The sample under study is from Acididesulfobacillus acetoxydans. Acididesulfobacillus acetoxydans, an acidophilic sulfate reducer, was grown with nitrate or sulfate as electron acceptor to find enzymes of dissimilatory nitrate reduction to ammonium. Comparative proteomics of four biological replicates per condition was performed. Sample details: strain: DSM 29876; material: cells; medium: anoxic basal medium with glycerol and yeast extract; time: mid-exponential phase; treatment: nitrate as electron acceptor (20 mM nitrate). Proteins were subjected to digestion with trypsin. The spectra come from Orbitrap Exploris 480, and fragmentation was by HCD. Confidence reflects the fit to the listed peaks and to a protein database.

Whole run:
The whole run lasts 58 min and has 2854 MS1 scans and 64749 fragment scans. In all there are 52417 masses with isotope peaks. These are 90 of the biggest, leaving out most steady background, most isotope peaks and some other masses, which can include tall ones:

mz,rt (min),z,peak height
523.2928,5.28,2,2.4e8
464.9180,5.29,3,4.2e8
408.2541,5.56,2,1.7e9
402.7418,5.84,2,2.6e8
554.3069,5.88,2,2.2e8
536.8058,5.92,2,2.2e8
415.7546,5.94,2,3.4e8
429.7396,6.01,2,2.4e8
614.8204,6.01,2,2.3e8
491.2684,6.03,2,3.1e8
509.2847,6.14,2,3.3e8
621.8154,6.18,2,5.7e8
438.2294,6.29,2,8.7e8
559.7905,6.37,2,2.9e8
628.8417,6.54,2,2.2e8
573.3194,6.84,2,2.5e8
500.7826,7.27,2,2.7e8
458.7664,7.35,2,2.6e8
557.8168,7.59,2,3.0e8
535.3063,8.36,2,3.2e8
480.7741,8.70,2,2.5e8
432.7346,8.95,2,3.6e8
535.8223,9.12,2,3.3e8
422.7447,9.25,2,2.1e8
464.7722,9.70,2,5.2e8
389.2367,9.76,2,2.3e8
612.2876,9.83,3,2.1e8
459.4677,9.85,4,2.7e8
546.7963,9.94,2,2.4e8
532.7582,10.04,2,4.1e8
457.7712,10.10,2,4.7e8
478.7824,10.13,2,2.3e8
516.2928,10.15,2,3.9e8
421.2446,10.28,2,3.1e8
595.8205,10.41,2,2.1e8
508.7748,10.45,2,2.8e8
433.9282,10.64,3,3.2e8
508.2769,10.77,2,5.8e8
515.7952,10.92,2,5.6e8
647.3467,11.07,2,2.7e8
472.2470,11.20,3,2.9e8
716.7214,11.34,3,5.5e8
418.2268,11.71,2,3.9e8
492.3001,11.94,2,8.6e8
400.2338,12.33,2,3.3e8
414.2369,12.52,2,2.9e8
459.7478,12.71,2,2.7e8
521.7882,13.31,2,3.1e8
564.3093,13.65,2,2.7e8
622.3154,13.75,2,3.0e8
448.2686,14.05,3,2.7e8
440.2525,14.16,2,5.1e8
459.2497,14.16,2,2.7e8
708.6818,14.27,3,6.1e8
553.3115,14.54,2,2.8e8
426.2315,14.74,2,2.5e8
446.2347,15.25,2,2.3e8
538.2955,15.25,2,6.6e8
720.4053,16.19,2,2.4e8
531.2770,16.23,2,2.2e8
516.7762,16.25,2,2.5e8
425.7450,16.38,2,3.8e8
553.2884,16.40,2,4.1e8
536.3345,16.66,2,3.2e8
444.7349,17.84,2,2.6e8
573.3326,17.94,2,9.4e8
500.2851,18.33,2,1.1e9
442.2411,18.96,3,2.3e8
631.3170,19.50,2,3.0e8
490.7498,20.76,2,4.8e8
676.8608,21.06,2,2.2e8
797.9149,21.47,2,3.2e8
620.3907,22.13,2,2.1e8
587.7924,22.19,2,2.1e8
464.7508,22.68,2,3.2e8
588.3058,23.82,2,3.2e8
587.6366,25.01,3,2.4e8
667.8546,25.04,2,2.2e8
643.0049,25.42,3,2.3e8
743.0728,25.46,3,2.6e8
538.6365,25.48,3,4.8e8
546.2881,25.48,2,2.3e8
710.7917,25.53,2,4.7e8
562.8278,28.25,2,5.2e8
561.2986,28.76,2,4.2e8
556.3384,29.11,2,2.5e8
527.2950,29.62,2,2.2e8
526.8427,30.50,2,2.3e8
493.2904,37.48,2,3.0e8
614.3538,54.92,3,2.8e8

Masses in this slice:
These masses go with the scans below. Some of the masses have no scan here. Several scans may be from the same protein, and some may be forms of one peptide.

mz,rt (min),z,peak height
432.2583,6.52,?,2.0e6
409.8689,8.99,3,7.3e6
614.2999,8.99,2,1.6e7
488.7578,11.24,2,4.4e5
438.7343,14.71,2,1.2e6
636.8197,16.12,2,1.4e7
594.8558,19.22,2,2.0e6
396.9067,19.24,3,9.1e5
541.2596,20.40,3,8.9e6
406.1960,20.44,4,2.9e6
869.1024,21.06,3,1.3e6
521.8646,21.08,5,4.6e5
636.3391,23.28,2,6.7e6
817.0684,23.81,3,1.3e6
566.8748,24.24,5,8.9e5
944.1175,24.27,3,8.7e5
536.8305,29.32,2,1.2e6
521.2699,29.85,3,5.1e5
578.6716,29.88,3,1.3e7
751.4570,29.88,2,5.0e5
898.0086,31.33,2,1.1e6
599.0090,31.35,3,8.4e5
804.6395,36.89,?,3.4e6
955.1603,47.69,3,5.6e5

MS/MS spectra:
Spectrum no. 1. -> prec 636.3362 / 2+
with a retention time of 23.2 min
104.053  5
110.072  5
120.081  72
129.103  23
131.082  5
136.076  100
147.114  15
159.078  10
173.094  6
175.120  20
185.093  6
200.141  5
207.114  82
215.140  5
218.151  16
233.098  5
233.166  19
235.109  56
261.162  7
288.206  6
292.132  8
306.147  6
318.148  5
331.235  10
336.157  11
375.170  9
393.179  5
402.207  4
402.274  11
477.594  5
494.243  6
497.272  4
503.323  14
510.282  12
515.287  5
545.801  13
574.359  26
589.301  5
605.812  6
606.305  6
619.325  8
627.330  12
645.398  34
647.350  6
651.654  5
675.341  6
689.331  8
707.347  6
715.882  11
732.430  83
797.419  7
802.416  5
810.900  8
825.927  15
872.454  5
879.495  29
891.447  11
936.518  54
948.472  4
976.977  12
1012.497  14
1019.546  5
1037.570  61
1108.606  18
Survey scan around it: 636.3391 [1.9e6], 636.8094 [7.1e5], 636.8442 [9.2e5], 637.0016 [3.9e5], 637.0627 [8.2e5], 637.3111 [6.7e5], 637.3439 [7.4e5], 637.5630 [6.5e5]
Fragment ions:
y1 +K 147.11
y2 +A 218.15
y3 +L 331.24
y4 +A 402.27
y5 +T 503.32
y6 +A 574.36
y7 +A 645.40
y8 +S 732.43
y9 +F 879.50
y10 +G 936.52
y11 +T 1037.57
y12 +A 1108.61
b2 +YA 235.11
b3 +T 336.16
b4 +G 393.18
y1-H2O 129.10
y2-H2O 200.14
y11-H2O 2+ 510.28
y12-H2O 2+ 545.80
b3-H2O 318.15
b4-H2O 375.17
a2 207.11
precursor-H2O 2+ 627.33
int(TG-CO) 131.08
int(TG) 159.08
int(AT) 173.09
int(GFS) 292.13
int(TGF) 306.15
Imm-F 120.08
Imm-Y 136.08
Suggested sequence: YATGFSAATALAK, 99%
Protein: Oligopeptidase F (DEACI_1797, A0A8S0WN92)

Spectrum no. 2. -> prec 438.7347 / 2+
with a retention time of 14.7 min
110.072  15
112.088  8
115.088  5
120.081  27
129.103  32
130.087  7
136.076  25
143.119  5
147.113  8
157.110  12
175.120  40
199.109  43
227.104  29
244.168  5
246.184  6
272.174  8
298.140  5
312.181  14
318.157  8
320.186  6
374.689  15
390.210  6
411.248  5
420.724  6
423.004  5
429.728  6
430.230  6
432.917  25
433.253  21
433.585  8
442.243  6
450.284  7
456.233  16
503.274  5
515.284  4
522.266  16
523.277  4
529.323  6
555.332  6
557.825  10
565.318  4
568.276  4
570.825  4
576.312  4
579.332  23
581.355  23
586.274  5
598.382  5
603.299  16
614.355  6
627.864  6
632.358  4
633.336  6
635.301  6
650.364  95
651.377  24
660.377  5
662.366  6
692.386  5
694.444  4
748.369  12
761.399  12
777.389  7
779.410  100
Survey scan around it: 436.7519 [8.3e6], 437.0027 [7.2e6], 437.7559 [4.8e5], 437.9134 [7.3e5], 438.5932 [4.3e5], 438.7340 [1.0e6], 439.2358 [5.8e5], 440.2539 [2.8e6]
Fragment ions:
y1 +K 147.11
y3 +RF 450.28
y4 +E 579.33
y5 +A 650.36
y6 +E 779.41
y6 2+ 390.21
b2 +PE 227.10
b3 +A 298.14
y1-H2O 129.10
y1-NH3 130.09
y3-NH3 433.25
y5-H2O 632.36
y5-NH3 633.34
y6-H2O 761.40
a2 199.11
precursor-H2O 2+ 429.73
Imm-R-NH3 112.09
Imm-F 120.08
precursor-H2O 2+ 13C 430.23
Suggested sequence: PEAERFK, 98%
Protein: Oligopeptidase F (DEACI_1797, A0A8S0WN92)

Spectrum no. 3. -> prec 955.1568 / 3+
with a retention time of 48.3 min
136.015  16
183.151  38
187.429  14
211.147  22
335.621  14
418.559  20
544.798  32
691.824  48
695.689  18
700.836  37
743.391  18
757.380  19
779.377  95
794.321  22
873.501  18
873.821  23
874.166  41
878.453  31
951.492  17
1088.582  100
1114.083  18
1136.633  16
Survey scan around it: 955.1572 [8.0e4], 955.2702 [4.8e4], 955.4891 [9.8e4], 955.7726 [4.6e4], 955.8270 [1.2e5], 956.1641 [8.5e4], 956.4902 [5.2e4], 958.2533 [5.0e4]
Fragment ions:
y6 779.38
y7 +V 878.45
y9 +PI 1088.58
y9 2+ 544.80
b12 2+ 700.84
b13 2+ +I 757.38
b12-H2O 2+ 691.82
int(PI-CO) 183.15
int(PI) 211.15
Suggested sequence: QALALDELHMYDIYVPIVPEFQMK, 60%
Protein: Oligopeptidase F (DEACI_1797, A0A8S0WN92), if the peptide is right

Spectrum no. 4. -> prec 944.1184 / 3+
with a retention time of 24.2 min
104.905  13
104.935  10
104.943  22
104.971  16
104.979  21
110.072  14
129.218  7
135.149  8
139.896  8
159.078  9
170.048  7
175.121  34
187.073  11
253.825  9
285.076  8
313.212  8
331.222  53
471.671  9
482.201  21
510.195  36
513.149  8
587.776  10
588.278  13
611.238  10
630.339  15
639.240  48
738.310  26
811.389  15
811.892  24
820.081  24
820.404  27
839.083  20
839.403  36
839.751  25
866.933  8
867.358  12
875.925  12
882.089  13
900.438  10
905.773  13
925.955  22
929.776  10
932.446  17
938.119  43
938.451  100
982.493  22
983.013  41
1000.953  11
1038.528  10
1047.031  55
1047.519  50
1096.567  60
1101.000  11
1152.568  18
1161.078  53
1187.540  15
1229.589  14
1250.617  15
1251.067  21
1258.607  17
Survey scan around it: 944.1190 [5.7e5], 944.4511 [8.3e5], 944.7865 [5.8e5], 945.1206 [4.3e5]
Fragment ions:
y1 +R 175.12
y2 +R 331.22
y5 +SPD 630.34
y9 2+ 587.78
y13 2+ 811.39
y15 2+ +TK 925.96
y16 2+ +L 982.49
y17 2+ +E 1047.03
y18 2+ +V 1096.57
y19 2+ +E 1161.08
y20 2+ +H 1229.59
y21 3+ +G 839.08
y23 3+ +AE 905.77
b2 +DA 187.07
b5 +EGH 510.20
b6 +E 639.24
b7 +V 738.31
b8 +E 867.36
b19 2+ 1101.00
y2-H2O 313.21
y14-NH3 2+ 866.93
y17-NH3 2+ 1038.53
y19-NH3 2+ 1152.57
b15-NH3 2+ 820.40
a2 159.08
a5 482.20
precursor-H2O 3+ 938.12
precursor-NH3 3+ 938.45
Imm-H 110.07
y9 2+ 13C 588.28
y13 2+ 13C 811.89
Suggested sequence: DAEGHEVELTKGNYLHFMESPDRR, 99%
Protein: Oligopeptidase F (DEACI_1797, A0A8S0WN92)

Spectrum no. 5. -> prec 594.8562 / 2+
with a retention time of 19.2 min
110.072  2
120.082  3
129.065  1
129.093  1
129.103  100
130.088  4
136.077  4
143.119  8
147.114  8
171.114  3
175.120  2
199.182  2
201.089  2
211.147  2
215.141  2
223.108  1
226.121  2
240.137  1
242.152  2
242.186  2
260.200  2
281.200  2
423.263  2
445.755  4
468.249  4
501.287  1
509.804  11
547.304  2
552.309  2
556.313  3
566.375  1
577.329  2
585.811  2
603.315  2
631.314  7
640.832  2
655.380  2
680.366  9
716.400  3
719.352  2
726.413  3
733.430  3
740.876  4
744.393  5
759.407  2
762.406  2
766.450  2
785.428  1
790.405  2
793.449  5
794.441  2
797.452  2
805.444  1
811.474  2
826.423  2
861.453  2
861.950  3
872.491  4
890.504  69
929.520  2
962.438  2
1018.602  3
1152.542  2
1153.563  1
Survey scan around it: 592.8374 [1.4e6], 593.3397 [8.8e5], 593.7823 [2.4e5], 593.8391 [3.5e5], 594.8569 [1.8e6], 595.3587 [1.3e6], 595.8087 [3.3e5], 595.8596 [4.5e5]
Fragment ions:
y1 +K 147.11
y2 +L 260.20
y3 +Y 423.26
y4 +E 552.31
y6 +GA 680.37
y7 +L 793.45
y8 +P 890.50
y8 2+ 445.76
y9 +K 1018.60
y9 2+ 509.80
b2 +GL 171.11
b6 566.38
b8 +AE 766.45
b9 +Y 929.52
y1-H2O 129.10
y1-NH3 130.09
y2-H2O 242.19
y8-H2O 872.49
y9-NH3 2+ 501.29
b3-H2O 281.20
a2 143.12
int(GA) 129.07
int(AE) 201.09
int(PL) 211.15
int(LGA) 242.15
int(PLGAE) 468.25
int(PLGAEY) 631.31
Imm-Y 136.08
Suggested sequence: GLKPLGAEYLK, 99%
Protein: Oligopeptidase F (DEACI_1797, A0A8S0WN92)

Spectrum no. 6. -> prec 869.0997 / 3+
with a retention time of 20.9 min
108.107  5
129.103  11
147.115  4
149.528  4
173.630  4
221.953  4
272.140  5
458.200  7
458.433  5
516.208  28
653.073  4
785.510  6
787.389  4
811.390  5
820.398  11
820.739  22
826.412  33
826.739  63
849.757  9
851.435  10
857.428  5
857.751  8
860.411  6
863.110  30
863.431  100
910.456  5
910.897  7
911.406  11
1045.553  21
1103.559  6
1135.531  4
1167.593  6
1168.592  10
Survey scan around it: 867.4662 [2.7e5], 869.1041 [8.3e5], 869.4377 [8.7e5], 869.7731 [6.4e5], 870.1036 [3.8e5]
Fragment ions:
y1 +K 147.12
y8 785.51
y17 2+ 910.46
y19 2+ +NR 1045.55
y21 2+ +ED 1167.59
b2 +RD 272.14
b4 +ED 516.21
b7 2+ +NRE 458.20
b15 2+ 910.90
y1-H2O 129.10
precursor-H2O 3+ 863.11
precursor-NH3 3+ 863.43
b15 2+ 13C 911.41
Suggested sequence: RDEDNREPLYQGMTDRAGALAVK, 90%
Protein: Oligopeptidase F (DEACI_1797, A0A8S0WN92)

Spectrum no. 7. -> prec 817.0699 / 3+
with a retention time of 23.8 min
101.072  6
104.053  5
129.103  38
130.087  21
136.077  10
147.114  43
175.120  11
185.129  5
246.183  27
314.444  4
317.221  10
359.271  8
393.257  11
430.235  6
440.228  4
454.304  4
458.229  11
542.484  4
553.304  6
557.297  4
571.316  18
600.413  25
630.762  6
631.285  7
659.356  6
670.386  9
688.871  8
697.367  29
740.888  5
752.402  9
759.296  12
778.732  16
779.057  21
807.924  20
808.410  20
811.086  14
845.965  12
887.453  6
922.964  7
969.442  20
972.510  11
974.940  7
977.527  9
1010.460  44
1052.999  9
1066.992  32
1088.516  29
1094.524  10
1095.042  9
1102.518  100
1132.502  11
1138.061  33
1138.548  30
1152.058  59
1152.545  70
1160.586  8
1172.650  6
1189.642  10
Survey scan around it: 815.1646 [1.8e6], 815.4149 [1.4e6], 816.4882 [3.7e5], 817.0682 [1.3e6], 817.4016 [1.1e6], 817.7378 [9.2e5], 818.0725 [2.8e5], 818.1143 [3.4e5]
Fragment ions:
y1 +K 147.11
y2 +V 246.18
y3 +A 317.22
y8 2+ 393.26
y12 1189.64
y13 2+ +Q 659.36
y14 2+ +Y 740.89
y16 2+ +PL 845.97
y19 3+ +NRE 697.37
y21 3+ +ED 778.73
b6 759.30
b8 +PL 969.44
b9 +Y 1132.50
b17 2+ 974.94
b18 2+ +A 1010.46
b19 2+ +L 1066.99
b20 2+ +A 1102.52
b21 2+ +V 1152.06
y1-H2O 129.10
y1-NH3 130.09
int(AL) 185.13
Imm-Q 101.07
Imm-M 104.05
Imm-Y 136.08
Suggested sequence: DEDNREPLYQGMTDRAGALAVK, 90%
Protein: Oligopeptidase F (DEACI_1797, A0A8S0WN92)

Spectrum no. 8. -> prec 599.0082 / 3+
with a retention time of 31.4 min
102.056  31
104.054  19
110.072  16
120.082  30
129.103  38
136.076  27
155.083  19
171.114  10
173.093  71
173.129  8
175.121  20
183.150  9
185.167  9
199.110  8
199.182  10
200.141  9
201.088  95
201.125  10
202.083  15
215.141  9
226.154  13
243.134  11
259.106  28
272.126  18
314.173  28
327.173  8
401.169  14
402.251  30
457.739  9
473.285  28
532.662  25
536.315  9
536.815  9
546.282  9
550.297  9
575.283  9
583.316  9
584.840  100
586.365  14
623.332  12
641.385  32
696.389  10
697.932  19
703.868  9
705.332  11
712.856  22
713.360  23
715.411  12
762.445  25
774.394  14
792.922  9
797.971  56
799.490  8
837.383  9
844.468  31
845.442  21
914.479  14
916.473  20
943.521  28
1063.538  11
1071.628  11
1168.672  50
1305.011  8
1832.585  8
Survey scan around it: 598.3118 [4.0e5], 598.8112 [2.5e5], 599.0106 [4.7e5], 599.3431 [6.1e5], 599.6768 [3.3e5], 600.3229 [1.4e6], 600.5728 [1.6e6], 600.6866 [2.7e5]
Fragment ions:
y1 +R 175.12
y4 +GVA 402.25
y5 +A 473.29
y6 +L 586.37
y7 +E 715.41
y8 +E 844.47
y9 +V 943.52
y10 +K 1071.63
y10 2+ 536.32
y11 +P 1168.67
y11 2+ 584.84
y12 2+ +L 641.39
y13 2+ +I 697.93
y14 2+ +E 762.45
y15 2+ +A 797.97
b2 +AE 201.09
b3 +A 272.13
b4 +E 401.17
a2 173.09
int(VA) 171.11
int(EI-CO) 215.14
int(EI) 243.13
int(AEI) 314.17
int(PKVEE) 583.32
Imm-E 102.06
y10 2+ 13C 536.82
Suggested sequence: AEAEILPKVEELAGVAR, 99%
Protein: Adenosylcobinamide kinase (DEACI_2454, A0A8S0Y384)

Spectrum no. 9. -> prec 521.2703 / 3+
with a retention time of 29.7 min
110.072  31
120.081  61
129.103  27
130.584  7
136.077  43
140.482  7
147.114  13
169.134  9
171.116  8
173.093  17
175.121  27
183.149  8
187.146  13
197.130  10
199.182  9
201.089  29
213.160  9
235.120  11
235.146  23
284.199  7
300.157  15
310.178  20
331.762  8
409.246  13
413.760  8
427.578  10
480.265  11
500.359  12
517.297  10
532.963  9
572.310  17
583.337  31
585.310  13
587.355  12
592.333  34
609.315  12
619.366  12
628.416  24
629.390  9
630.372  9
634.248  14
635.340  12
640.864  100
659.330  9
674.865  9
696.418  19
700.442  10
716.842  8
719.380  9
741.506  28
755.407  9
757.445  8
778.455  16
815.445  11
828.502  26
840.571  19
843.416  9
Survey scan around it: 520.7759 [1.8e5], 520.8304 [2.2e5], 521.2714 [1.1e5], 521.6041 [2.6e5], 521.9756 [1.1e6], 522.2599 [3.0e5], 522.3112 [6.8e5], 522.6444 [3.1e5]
Fragment ions:
y1 +K 147.11
y2 +Y 310.18
y3 +V 409.25
y4 +Y 572.31
y5 +F 719.38
b7 843.42
y1-H2O 129.10
a2 183.15
Imm-H 110.07
Imm-F 120.08
Imm-Y 136.08
Suggested sequence: IPHFYNAFYVYK, 90%
Protein: Oligopeptidase F (DEACI_1797, A0A8S0WN92)
Likely co-fragmented peptide: AEVLQILVR (2+, m/z 520.83): y1 175.12, b2 201.09, b3 300.16, y4 500.36, y5 628.42, y6 741.51, y7 840.57

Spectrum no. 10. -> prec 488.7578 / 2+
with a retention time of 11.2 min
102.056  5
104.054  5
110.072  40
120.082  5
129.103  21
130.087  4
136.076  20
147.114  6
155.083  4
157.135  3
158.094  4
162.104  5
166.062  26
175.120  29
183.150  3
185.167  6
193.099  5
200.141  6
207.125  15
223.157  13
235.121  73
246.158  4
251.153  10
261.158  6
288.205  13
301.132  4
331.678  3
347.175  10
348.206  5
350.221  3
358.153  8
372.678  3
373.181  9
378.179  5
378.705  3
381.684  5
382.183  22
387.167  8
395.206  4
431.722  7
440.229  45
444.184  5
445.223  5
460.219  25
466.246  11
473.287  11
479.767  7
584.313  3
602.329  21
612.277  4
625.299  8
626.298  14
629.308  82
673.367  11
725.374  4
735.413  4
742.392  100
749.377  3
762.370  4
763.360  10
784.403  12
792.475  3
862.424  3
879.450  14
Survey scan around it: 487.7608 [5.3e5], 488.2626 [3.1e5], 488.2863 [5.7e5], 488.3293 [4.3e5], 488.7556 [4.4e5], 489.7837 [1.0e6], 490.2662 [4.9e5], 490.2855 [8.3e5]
Fragment ions:
y1 +R 175.12
y3 +GY 395.21
y4 +A 466.25
y5 +Y 629.31
y6 +I 742.39
y7 +H 879.45
y7 2+ 440.23
b2 +PH 235.12
b3 +I 348.21
y1-NH3 158.09
y3-NH3 378.18
y5-NH3 612.28
y7-NH3 862.42
a2 207.13
int(HI-CO) 223.16
int(HI) 251.15
Imm-H 110.07
Imm-Y 136.08
Suggested sequence: PHIYAGYR, 99%
Protein: Oligopeptidase F (DEACI_1797, A0A8S0WN92)

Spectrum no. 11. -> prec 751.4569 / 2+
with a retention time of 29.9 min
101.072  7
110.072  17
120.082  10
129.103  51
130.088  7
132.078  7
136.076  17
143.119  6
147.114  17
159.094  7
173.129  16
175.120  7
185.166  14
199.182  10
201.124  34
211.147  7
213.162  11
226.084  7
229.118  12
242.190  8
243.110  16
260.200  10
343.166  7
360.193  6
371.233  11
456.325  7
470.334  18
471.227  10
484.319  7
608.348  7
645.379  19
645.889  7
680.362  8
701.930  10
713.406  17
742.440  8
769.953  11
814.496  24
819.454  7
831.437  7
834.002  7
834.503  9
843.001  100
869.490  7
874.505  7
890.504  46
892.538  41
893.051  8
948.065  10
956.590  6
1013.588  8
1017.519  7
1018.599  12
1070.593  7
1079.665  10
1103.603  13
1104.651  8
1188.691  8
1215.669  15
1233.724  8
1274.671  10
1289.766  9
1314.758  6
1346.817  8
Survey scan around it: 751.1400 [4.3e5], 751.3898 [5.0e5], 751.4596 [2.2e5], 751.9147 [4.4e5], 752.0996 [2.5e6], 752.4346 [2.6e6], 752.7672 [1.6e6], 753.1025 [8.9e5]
Compared with scan 5, this peptide measures about 313.20 Da heavier. Shared peaks include scan 5's y1, y2, y6, y8 and y9. Shifted by that mass: scan 5's b2 to 484.32 (b5 here), b8 to 1079.67 (b11 here).
Fragment ions:
y1 +K 147.11
y2 +L 260.20
y6 680.36
y8 +PL 890.50
y9 +K 1018.60
y11 +GL 1188.69
y12 +T 1289.77
y12 2+ 645.38
y13 2+ +L 701.93
b2 +VL 213.16
b4 +TG 371.23
b5 +L 484.32
b11 1079.67
y1-H2O 129.10
y1-NH3 130.09
y2-H2O 242.19
a2 185.17
a5 456.33
precursor-H2O 2+ 742.44
Imm-Y 136.08
Suggested sequence: VLTGLKPLGAEYLK, 99%
Protein: Oligopeptidase F (DEACI_1797, A0A8S0WN92)

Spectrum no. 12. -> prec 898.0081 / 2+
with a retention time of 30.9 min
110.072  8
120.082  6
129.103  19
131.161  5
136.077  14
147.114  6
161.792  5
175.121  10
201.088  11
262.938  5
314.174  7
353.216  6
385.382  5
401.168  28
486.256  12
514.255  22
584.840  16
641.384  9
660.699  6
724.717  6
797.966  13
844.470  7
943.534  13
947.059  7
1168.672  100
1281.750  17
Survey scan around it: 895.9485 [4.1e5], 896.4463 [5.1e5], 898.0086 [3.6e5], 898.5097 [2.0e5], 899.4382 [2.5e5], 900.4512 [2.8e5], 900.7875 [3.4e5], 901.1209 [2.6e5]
The same neutral mass as scan 8, in a different charge state. The peaks in common include scan 8's b2, b4, y1, y9, y11, y11 2+, y12 2+ and y15 2+.
Fragment ions:
y1 +R 175.12
y9 943.53
y11 +PK 1168.67
y11 2+ 584.84
y12 +L 1281.75
y12 2+ 641.38
y15 2+ +AEI 797.97
b2 +AE 201.09
b4 +AE 401.17
b5 +I 514.26
a5 486.26
int(AEI) 314.17
Suggested sequence: AEAEILPKVEELAGVAR, 90%
Protein: Adenosylcobinamide kinase (DEACI_2454, A0A8S0Y384)

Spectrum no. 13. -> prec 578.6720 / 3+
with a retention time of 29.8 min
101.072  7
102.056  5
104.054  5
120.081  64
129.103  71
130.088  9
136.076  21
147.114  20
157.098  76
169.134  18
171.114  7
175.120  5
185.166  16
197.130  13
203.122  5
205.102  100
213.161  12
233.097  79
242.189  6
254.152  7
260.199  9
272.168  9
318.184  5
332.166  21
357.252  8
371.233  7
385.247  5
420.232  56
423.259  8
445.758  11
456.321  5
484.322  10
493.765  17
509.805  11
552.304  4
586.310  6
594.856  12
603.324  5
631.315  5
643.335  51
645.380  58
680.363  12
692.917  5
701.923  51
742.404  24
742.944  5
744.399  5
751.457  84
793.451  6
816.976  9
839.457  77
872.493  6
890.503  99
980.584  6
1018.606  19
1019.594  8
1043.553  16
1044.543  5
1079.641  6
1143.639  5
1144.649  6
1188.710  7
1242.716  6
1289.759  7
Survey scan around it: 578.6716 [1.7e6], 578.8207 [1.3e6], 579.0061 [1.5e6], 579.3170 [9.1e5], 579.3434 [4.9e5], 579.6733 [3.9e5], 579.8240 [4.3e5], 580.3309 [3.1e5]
Against scan 11, this peptide measures about 232.09 Da heavier. The two peak together, so the shorter may have broken off the longer in the ion source. Recurring here: that scan's y2, y6, y8, y9, y11, y12, y12 2+ and y13 2+. Moved by the same mass: that scan's b4 to 603.32 (b6 here).
Fragment ions:
y1 +K 147.11
y2 +L 260.20
y3 +Y 423.26
y4 +E 552.30
y6 +GA 680.36
y7 +L 793.45
y8 +P 890.50
y8 2+ 445.76
y9 +K 1018.61
y9 2+ 509.81
y11 +GL 1188.71
y11 2+ 594.86
y12 +T 1289.76
y12 2+ 645.38
y13 2+ +L 701.92
y14 2+ +V 751.46
y15 2+ +M 816.98
b2 +TM 233.10
b3 +V 332.17
b6 +LTG 603.32
y1-H2O 129.10
y1-NH3 130.09
y2-H2O 242.19
y8-H2O 872.49
y13-H2O 2+ 692.92
y14-NH3 2+ 742.94
a2 205.10
int(VL-CO) 185.17
int(VL) 213.16
int(VLTG) 371.23
int(LTGL) 385.25
int(PLGAEY) 631.32
Imm-E 102.06
Imm-M 104.05
Imm-Y 136.08
Suggested sequence: TMVLTGLKPLGAEYLK, 99%
Protein: Oligopeptidase F (DEACI_1797, A0A8S0WN92)
Likely co-fragmented peptide: IGFPVGWQPR (2+, m/z 578.82): b2 171.11, y1 175.12, b3 318.18, y4 586.31, y5 643.34, y6 742.40, y7 839.46, y9 1043.55

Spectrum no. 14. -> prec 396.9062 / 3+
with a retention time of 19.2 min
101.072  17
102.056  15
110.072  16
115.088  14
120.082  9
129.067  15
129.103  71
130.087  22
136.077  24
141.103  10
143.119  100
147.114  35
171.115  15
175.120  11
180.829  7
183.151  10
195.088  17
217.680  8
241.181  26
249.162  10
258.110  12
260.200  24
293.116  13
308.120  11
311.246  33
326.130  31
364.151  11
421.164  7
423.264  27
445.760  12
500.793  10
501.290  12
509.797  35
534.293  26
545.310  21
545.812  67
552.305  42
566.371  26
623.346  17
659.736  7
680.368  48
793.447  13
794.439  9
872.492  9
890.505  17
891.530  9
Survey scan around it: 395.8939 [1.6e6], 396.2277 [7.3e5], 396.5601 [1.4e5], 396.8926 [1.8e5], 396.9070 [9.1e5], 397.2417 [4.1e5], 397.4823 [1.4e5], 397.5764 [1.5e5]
Same neutral mass as scan 5, in a different charge state and at about the same time. Recurring here: scan 5's y2, y3, y4, y6, y7, y8, y8 2+ and y9 2+.
Fragment ions:
y1 +K 147.11
y2 +L 260.20
y3 +Y 423.26
y4 +E 552.31
y5 +A 623.35
y6 +G 680.37
y7 +L 793.45
y8 +P 890.51
y8 2+ 445.76
y9 2+ +K 509.80
b2 +GL 171.12
b6 566.37
y1-H2O 129.10
y1-NH3 130.09
y4-H2O 534.29
y8-H2O 872.49
y9-H2O 2+ 500.79
y9-NH3 2+ 501.29
b3-H2O 2+ 141.10
a2 143.12
int(GA-CO) 101.07
int(GA) 129.07
int(GAE) 258.11
int(EY) 293.12
int(AEY) 364.15
Imm-E 102.06
Imm-Y 136.08
Suggested sequence: GLKPLGAEYLK, 99%
Protein: Oligopeptidase F (DEACI_1797, A0A8S0WN92)

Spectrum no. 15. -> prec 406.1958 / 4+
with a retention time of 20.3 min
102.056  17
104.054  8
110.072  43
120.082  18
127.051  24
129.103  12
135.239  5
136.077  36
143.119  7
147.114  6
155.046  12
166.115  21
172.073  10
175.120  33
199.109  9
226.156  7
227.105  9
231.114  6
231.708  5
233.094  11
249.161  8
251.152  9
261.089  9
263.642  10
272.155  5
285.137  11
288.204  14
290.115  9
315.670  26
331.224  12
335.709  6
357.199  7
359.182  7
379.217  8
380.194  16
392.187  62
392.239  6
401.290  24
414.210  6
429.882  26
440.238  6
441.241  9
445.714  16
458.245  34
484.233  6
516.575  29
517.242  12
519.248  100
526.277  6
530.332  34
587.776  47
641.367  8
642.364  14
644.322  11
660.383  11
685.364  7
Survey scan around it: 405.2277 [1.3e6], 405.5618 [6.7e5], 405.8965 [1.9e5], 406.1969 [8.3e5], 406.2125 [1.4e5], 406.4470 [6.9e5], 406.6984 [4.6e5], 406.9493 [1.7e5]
Against scan 4, this peptide measures about 1208.58 Da lighter. Shared peaks include that scan's y1, y2 and y9 2+.
Fragment ions:
y1 +R 175.12
y2 +R 331.22
y2 2+ 166.12
y4 2+ +PD 272.16
y5 2+ +S 315.67
y6 2+ +E 380.19
y7 2+ +M 445.71
y8 2+ +F 519.25
y9 2+ +H 587.78
y9 3+ 392.19
y10 2+ +L 644.32
y10 3+ 429.88
y11 3+ +Y 484.23
b2 +GN 172.07
y4-NH3 526.28
y4-NH3 2+ 263.64
b2-NH3 155.05
int(LH) 251.15
int(HF) 285.14
Imm-E 102.06
Imm-M 104.05
Imm-H 110.07
Imm-F 120.08
Imm-Y 136.08
Suggested sequence: GNYLHFMESPDRR, 99%
Protein: Oligopeptidase F (DEACI_1797, A0A8S0WN92)
Likely co-fragmented peptide: KPMTPEELLR (3+, m/z 405.23): b2 226.16, y2 288.20, b3 357.20, y3 401.29, b4 458.25, y4 530.33

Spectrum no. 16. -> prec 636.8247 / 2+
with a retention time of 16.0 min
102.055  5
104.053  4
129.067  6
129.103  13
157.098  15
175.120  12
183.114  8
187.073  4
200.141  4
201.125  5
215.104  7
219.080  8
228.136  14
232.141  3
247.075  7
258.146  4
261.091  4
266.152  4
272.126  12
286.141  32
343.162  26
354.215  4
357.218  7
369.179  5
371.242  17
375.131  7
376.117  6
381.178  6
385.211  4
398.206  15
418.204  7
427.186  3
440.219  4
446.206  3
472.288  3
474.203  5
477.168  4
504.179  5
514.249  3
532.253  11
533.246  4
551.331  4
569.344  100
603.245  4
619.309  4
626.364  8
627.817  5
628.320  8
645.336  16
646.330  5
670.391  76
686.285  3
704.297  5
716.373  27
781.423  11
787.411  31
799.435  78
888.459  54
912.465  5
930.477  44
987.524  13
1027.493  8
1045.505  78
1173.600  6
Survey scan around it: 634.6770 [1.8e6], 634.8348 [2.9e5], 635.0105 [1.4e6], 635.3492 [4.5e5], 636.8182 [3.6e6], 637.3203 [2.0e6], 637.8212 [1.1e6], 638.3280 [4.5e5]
Fragment ions:
y1 +R 175.12
y3 +PV 371.24
y4 +T 472.29
y5 +P 569.34
y6 +T 670.39
y7 +E 799.44
y8 +M 930.48
y9 +D 1045.51
b2 +AG 129.07
b3 +V 228.14
b4 +D 343.16
b5 +M 474.20
b6 +E 603.25
b7 +T 704.30
y3-NH3 354.22
y5-H2O 551.33
y7-H2O 781.42
y8-H2O 912.47
y9-H2O 1027.49
y9-H2O 2+ 514.25
b7-H2O 686.29
a3 200.14
a5 446.21
precursor-H2O 2+ 627.82
int(VD) 215.10
int(DM-CO) 219.08
int(DM) 247.08
int(ME) 261.09
int(GVD) 272.13
int(DME) 376.12
int(DMET) 477.17
Imm-E 102.06
Imm-M 104.05
Suggested sequence: AGVDMETPTPVR, 90%
Protein: Oligopeptidase F (DEACI_1797, A0A8S0WN92)
Likely co-fragmented peptide: VGEVTAALNGEGR (2+, m/z 636.83): b2 157.10, y2 232.14, b3 286.14, b4 385.21, y4 418.20, y5 532.25, y6 645.34, y7 716.37, y8 787.41, y9 888.46, y10 987.52, y12 1173.60

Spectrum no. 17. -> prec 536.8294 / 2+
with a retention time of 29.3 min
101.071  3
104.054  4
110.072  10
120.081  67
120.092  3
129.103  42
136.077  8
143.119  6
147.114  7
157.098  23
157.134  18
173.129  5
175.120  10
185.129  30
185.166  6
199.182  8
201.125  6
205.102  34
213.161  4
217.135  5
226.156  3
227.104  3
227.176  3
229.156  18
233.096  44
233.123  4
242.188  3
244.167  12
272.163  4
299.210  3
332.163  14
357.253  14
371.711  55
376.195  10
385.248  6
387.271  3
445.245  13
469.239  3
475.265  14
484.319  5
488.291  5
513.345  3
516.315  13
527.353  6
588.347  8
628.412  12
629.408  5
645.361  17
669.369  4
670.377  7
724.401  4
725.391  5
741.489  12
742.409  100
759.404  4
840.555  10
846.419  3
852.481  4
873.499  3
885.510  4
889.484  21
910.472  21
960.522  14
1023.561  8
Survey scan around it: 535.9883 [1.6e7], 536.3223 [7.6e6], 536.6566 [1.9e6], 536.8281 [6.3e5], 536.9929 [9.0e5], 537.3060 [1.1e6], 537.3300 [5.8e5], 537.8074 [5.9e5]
Compared with scan 13, this peptide measures about 661.35 Da lighter. Recurring here: scan 13's b2 and b3. Moved by the same mass: scan 13's y8 to 229.16 (y2 here), y9 to 357.25 (y3 here), y11 to 527.35 (y5 here), y12 to 628.41 (y6 here).
Fragment ions:
y2 +PL 229.16
y3 +K 357.25
y5 +GL 527.35
y6 +T 628.41
y7 +L 741.49
y8 +V 840.56
b2 +TM 233.10
b3 +V 332.16
b4 +L 445.25
a2 205.10
int(LTG) 272.16
int(GLK) 299.21
int(LTGL) 385.25
Imm-M 104.05
Suggested sequence: TMVLTGLKPL, 99%
Protein: Oligopeptidase F (DEACI_1797, A0A8S0WN92)

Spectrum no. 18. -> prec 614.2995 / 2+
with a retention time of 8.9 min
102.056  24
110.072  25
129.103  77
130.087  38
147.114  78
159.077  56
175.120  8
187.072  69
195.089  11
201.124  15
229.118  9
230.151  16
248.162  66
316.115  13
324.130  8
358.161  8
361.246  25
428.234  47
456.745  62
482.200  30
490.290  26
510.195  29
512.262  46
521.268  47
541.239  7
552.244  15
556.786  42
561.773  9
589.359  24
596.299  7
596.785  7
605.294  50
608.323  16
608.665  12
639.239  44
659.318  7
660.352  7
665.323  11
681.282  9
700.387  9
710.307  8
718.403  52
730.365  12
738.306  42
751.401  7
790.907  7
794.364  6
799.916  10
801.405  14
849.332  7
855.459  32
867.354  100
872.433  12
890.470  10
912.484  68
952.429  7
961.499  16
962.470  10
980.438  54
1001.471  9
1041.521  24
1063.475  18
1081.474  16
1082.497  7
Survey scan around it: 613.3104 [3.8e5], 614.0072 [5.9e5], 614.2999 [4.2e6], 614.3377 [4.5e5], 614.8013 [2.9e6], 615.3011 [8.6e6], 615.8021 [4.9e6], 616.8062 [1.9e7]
Relative to scan 4, this peptide measures about 1602.75 Da lighter. Recurring here: scan 4's b2, b5, b6, b7 and b8.
Fragment ions:
y1 +K 147.11
y2 +T 248.16
y3 +L 361.25
y4 +E 490.29
y5 +V 589.36
y6 +E 718.40
y7 +H 855.46
y7 2+ 428.23
y8 +G 912.48
y8 2+ 456.75
y9 +E 1041.52
y9 2+ 521.27
y10 2+ +A 556.79
b2 +DA 187.07
b3 +E 316.12
b5 +GH 510.20
b6 +E 639.24
b7 +V 738.31
b8 +E 867.35
b9 +L 980.44
y1-H2O 129.10
y1-NH3 130.09
y2-H2O 230.15
y6-H2O 700.39
y9-H2O 2+ 512.26
b10-H2O 1063.48
a2 159.08
a5 482.20
precursor-H2O 2+ 605.29
int(GH) 195.09
int(EV-CO) 201.12
int(EV) 229.12
int(EGH) 324.13
int(EVE) 358.16
Imm-E 102.06
Imm-H 110.07
Suggested sequence: DAEGHEVELTK, 99%
Protein: Oligopeptidase F (DEACI_1797, A0A8S0WN92)

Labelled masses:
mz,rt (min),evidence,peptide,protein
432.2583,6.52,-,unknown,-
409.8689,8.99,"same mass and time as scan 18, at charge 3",DAEGHEVELTK,Oligopeptidase F (A0A8S0WN92)
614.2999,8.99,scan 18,DAEGHEVELTK,Oligopeptidase F (A0A8S0WN92)
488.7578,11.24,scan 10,PHIYAGYR,Oligopeptidase F (A0A8S0WN92)
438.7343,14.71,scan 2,PEAERFK,Oligopeptidase F (A0A8S0WN92)
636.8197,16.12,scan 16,AGVDMETPTPVR,Oligopeptidase F (A0A8S0WN92)
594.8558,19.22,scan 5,GLKPLGAEYLK,Oligopeptidase F (A0A8S0WN92)
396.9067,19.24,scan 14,GLKPLGAEYLK,Oligopeptidase F (A0A8S0WN92)
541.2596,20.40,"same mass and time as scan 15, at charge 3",GNYLHFMESPDRR,Oligopeptidase F (A0A8S0WN92)
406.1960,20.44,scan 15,GNYLHFMESPDRR,Oligopeptidase F (A0A8S0WN92)
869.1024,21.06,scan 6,RDEDNREPLYQGMTDRAGALAVK,Oligopeptidase F (A0A8S0WN92)
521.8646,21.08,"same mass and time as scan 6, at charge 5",RDEDNREPLYQGMTDRAGALAVK,Oligopeptidase F (A0A8S0WN92)
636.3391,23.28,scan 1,YATGFSAATALAK,Oligopeptidase F (A0A8S0WN92)
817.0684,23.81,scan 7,DEDNREPLYQGMTDRAGALAVK,Oligopeptidase F (A0A8S0WN92)
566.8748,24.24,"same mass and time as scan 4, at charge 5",DAEGHEVELTKGNYLHFMESPDRR,Oligopeptidase F (A0A8S0WN92)
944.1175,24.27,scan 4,DAEGHEVELTKGNYLHFMESPDRR,Oligopeptidase F (A0A8S0WN92)
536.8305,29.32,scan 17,TMVLTGLKPL,Oligopeptidase F (A0A8S0WN92)
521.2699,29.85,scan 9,IPHFYNAFYVYK,Oligopeptidase F (A0A8S0WN92)
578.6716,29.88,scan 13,TMVLTGLKPLGAEYLK,Oligopeptidase F (A0A8S0WN92)
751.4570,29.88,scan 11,VLTGLKPLGAEYLK,Oligopeptidase F (A0A8S0WN92)
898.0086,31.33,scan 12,AEAEILPKVEELAGVAR,Adenosylcobinamide kinase (A0A8S0Y384)
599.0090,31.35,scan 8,AEAEILPKVEELAGVAR,Adenosylcobinamide kinase (A0A8S0Y384)
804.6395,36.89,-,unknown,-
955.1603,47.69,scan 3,QALALDELHMYDIYVPIVPEFQMK (uncertain),"Oligopeptidase F (A0A8S0WN92), if the peptide is right"

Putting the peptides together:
- Scans 1, 2, 4, 5, 6, 7, 9, 10, 11, 13, 14, 15, 16, 17 and 18: 14 peptides of Oligopeptidase F (DEACI_1797, A0A8S0WN92). These scans cover residues 42-48, 83-105, 189-212, 324-339, 406-413, 514-538 and 570-581 of its 603 residues. Scan 3 may belong here too.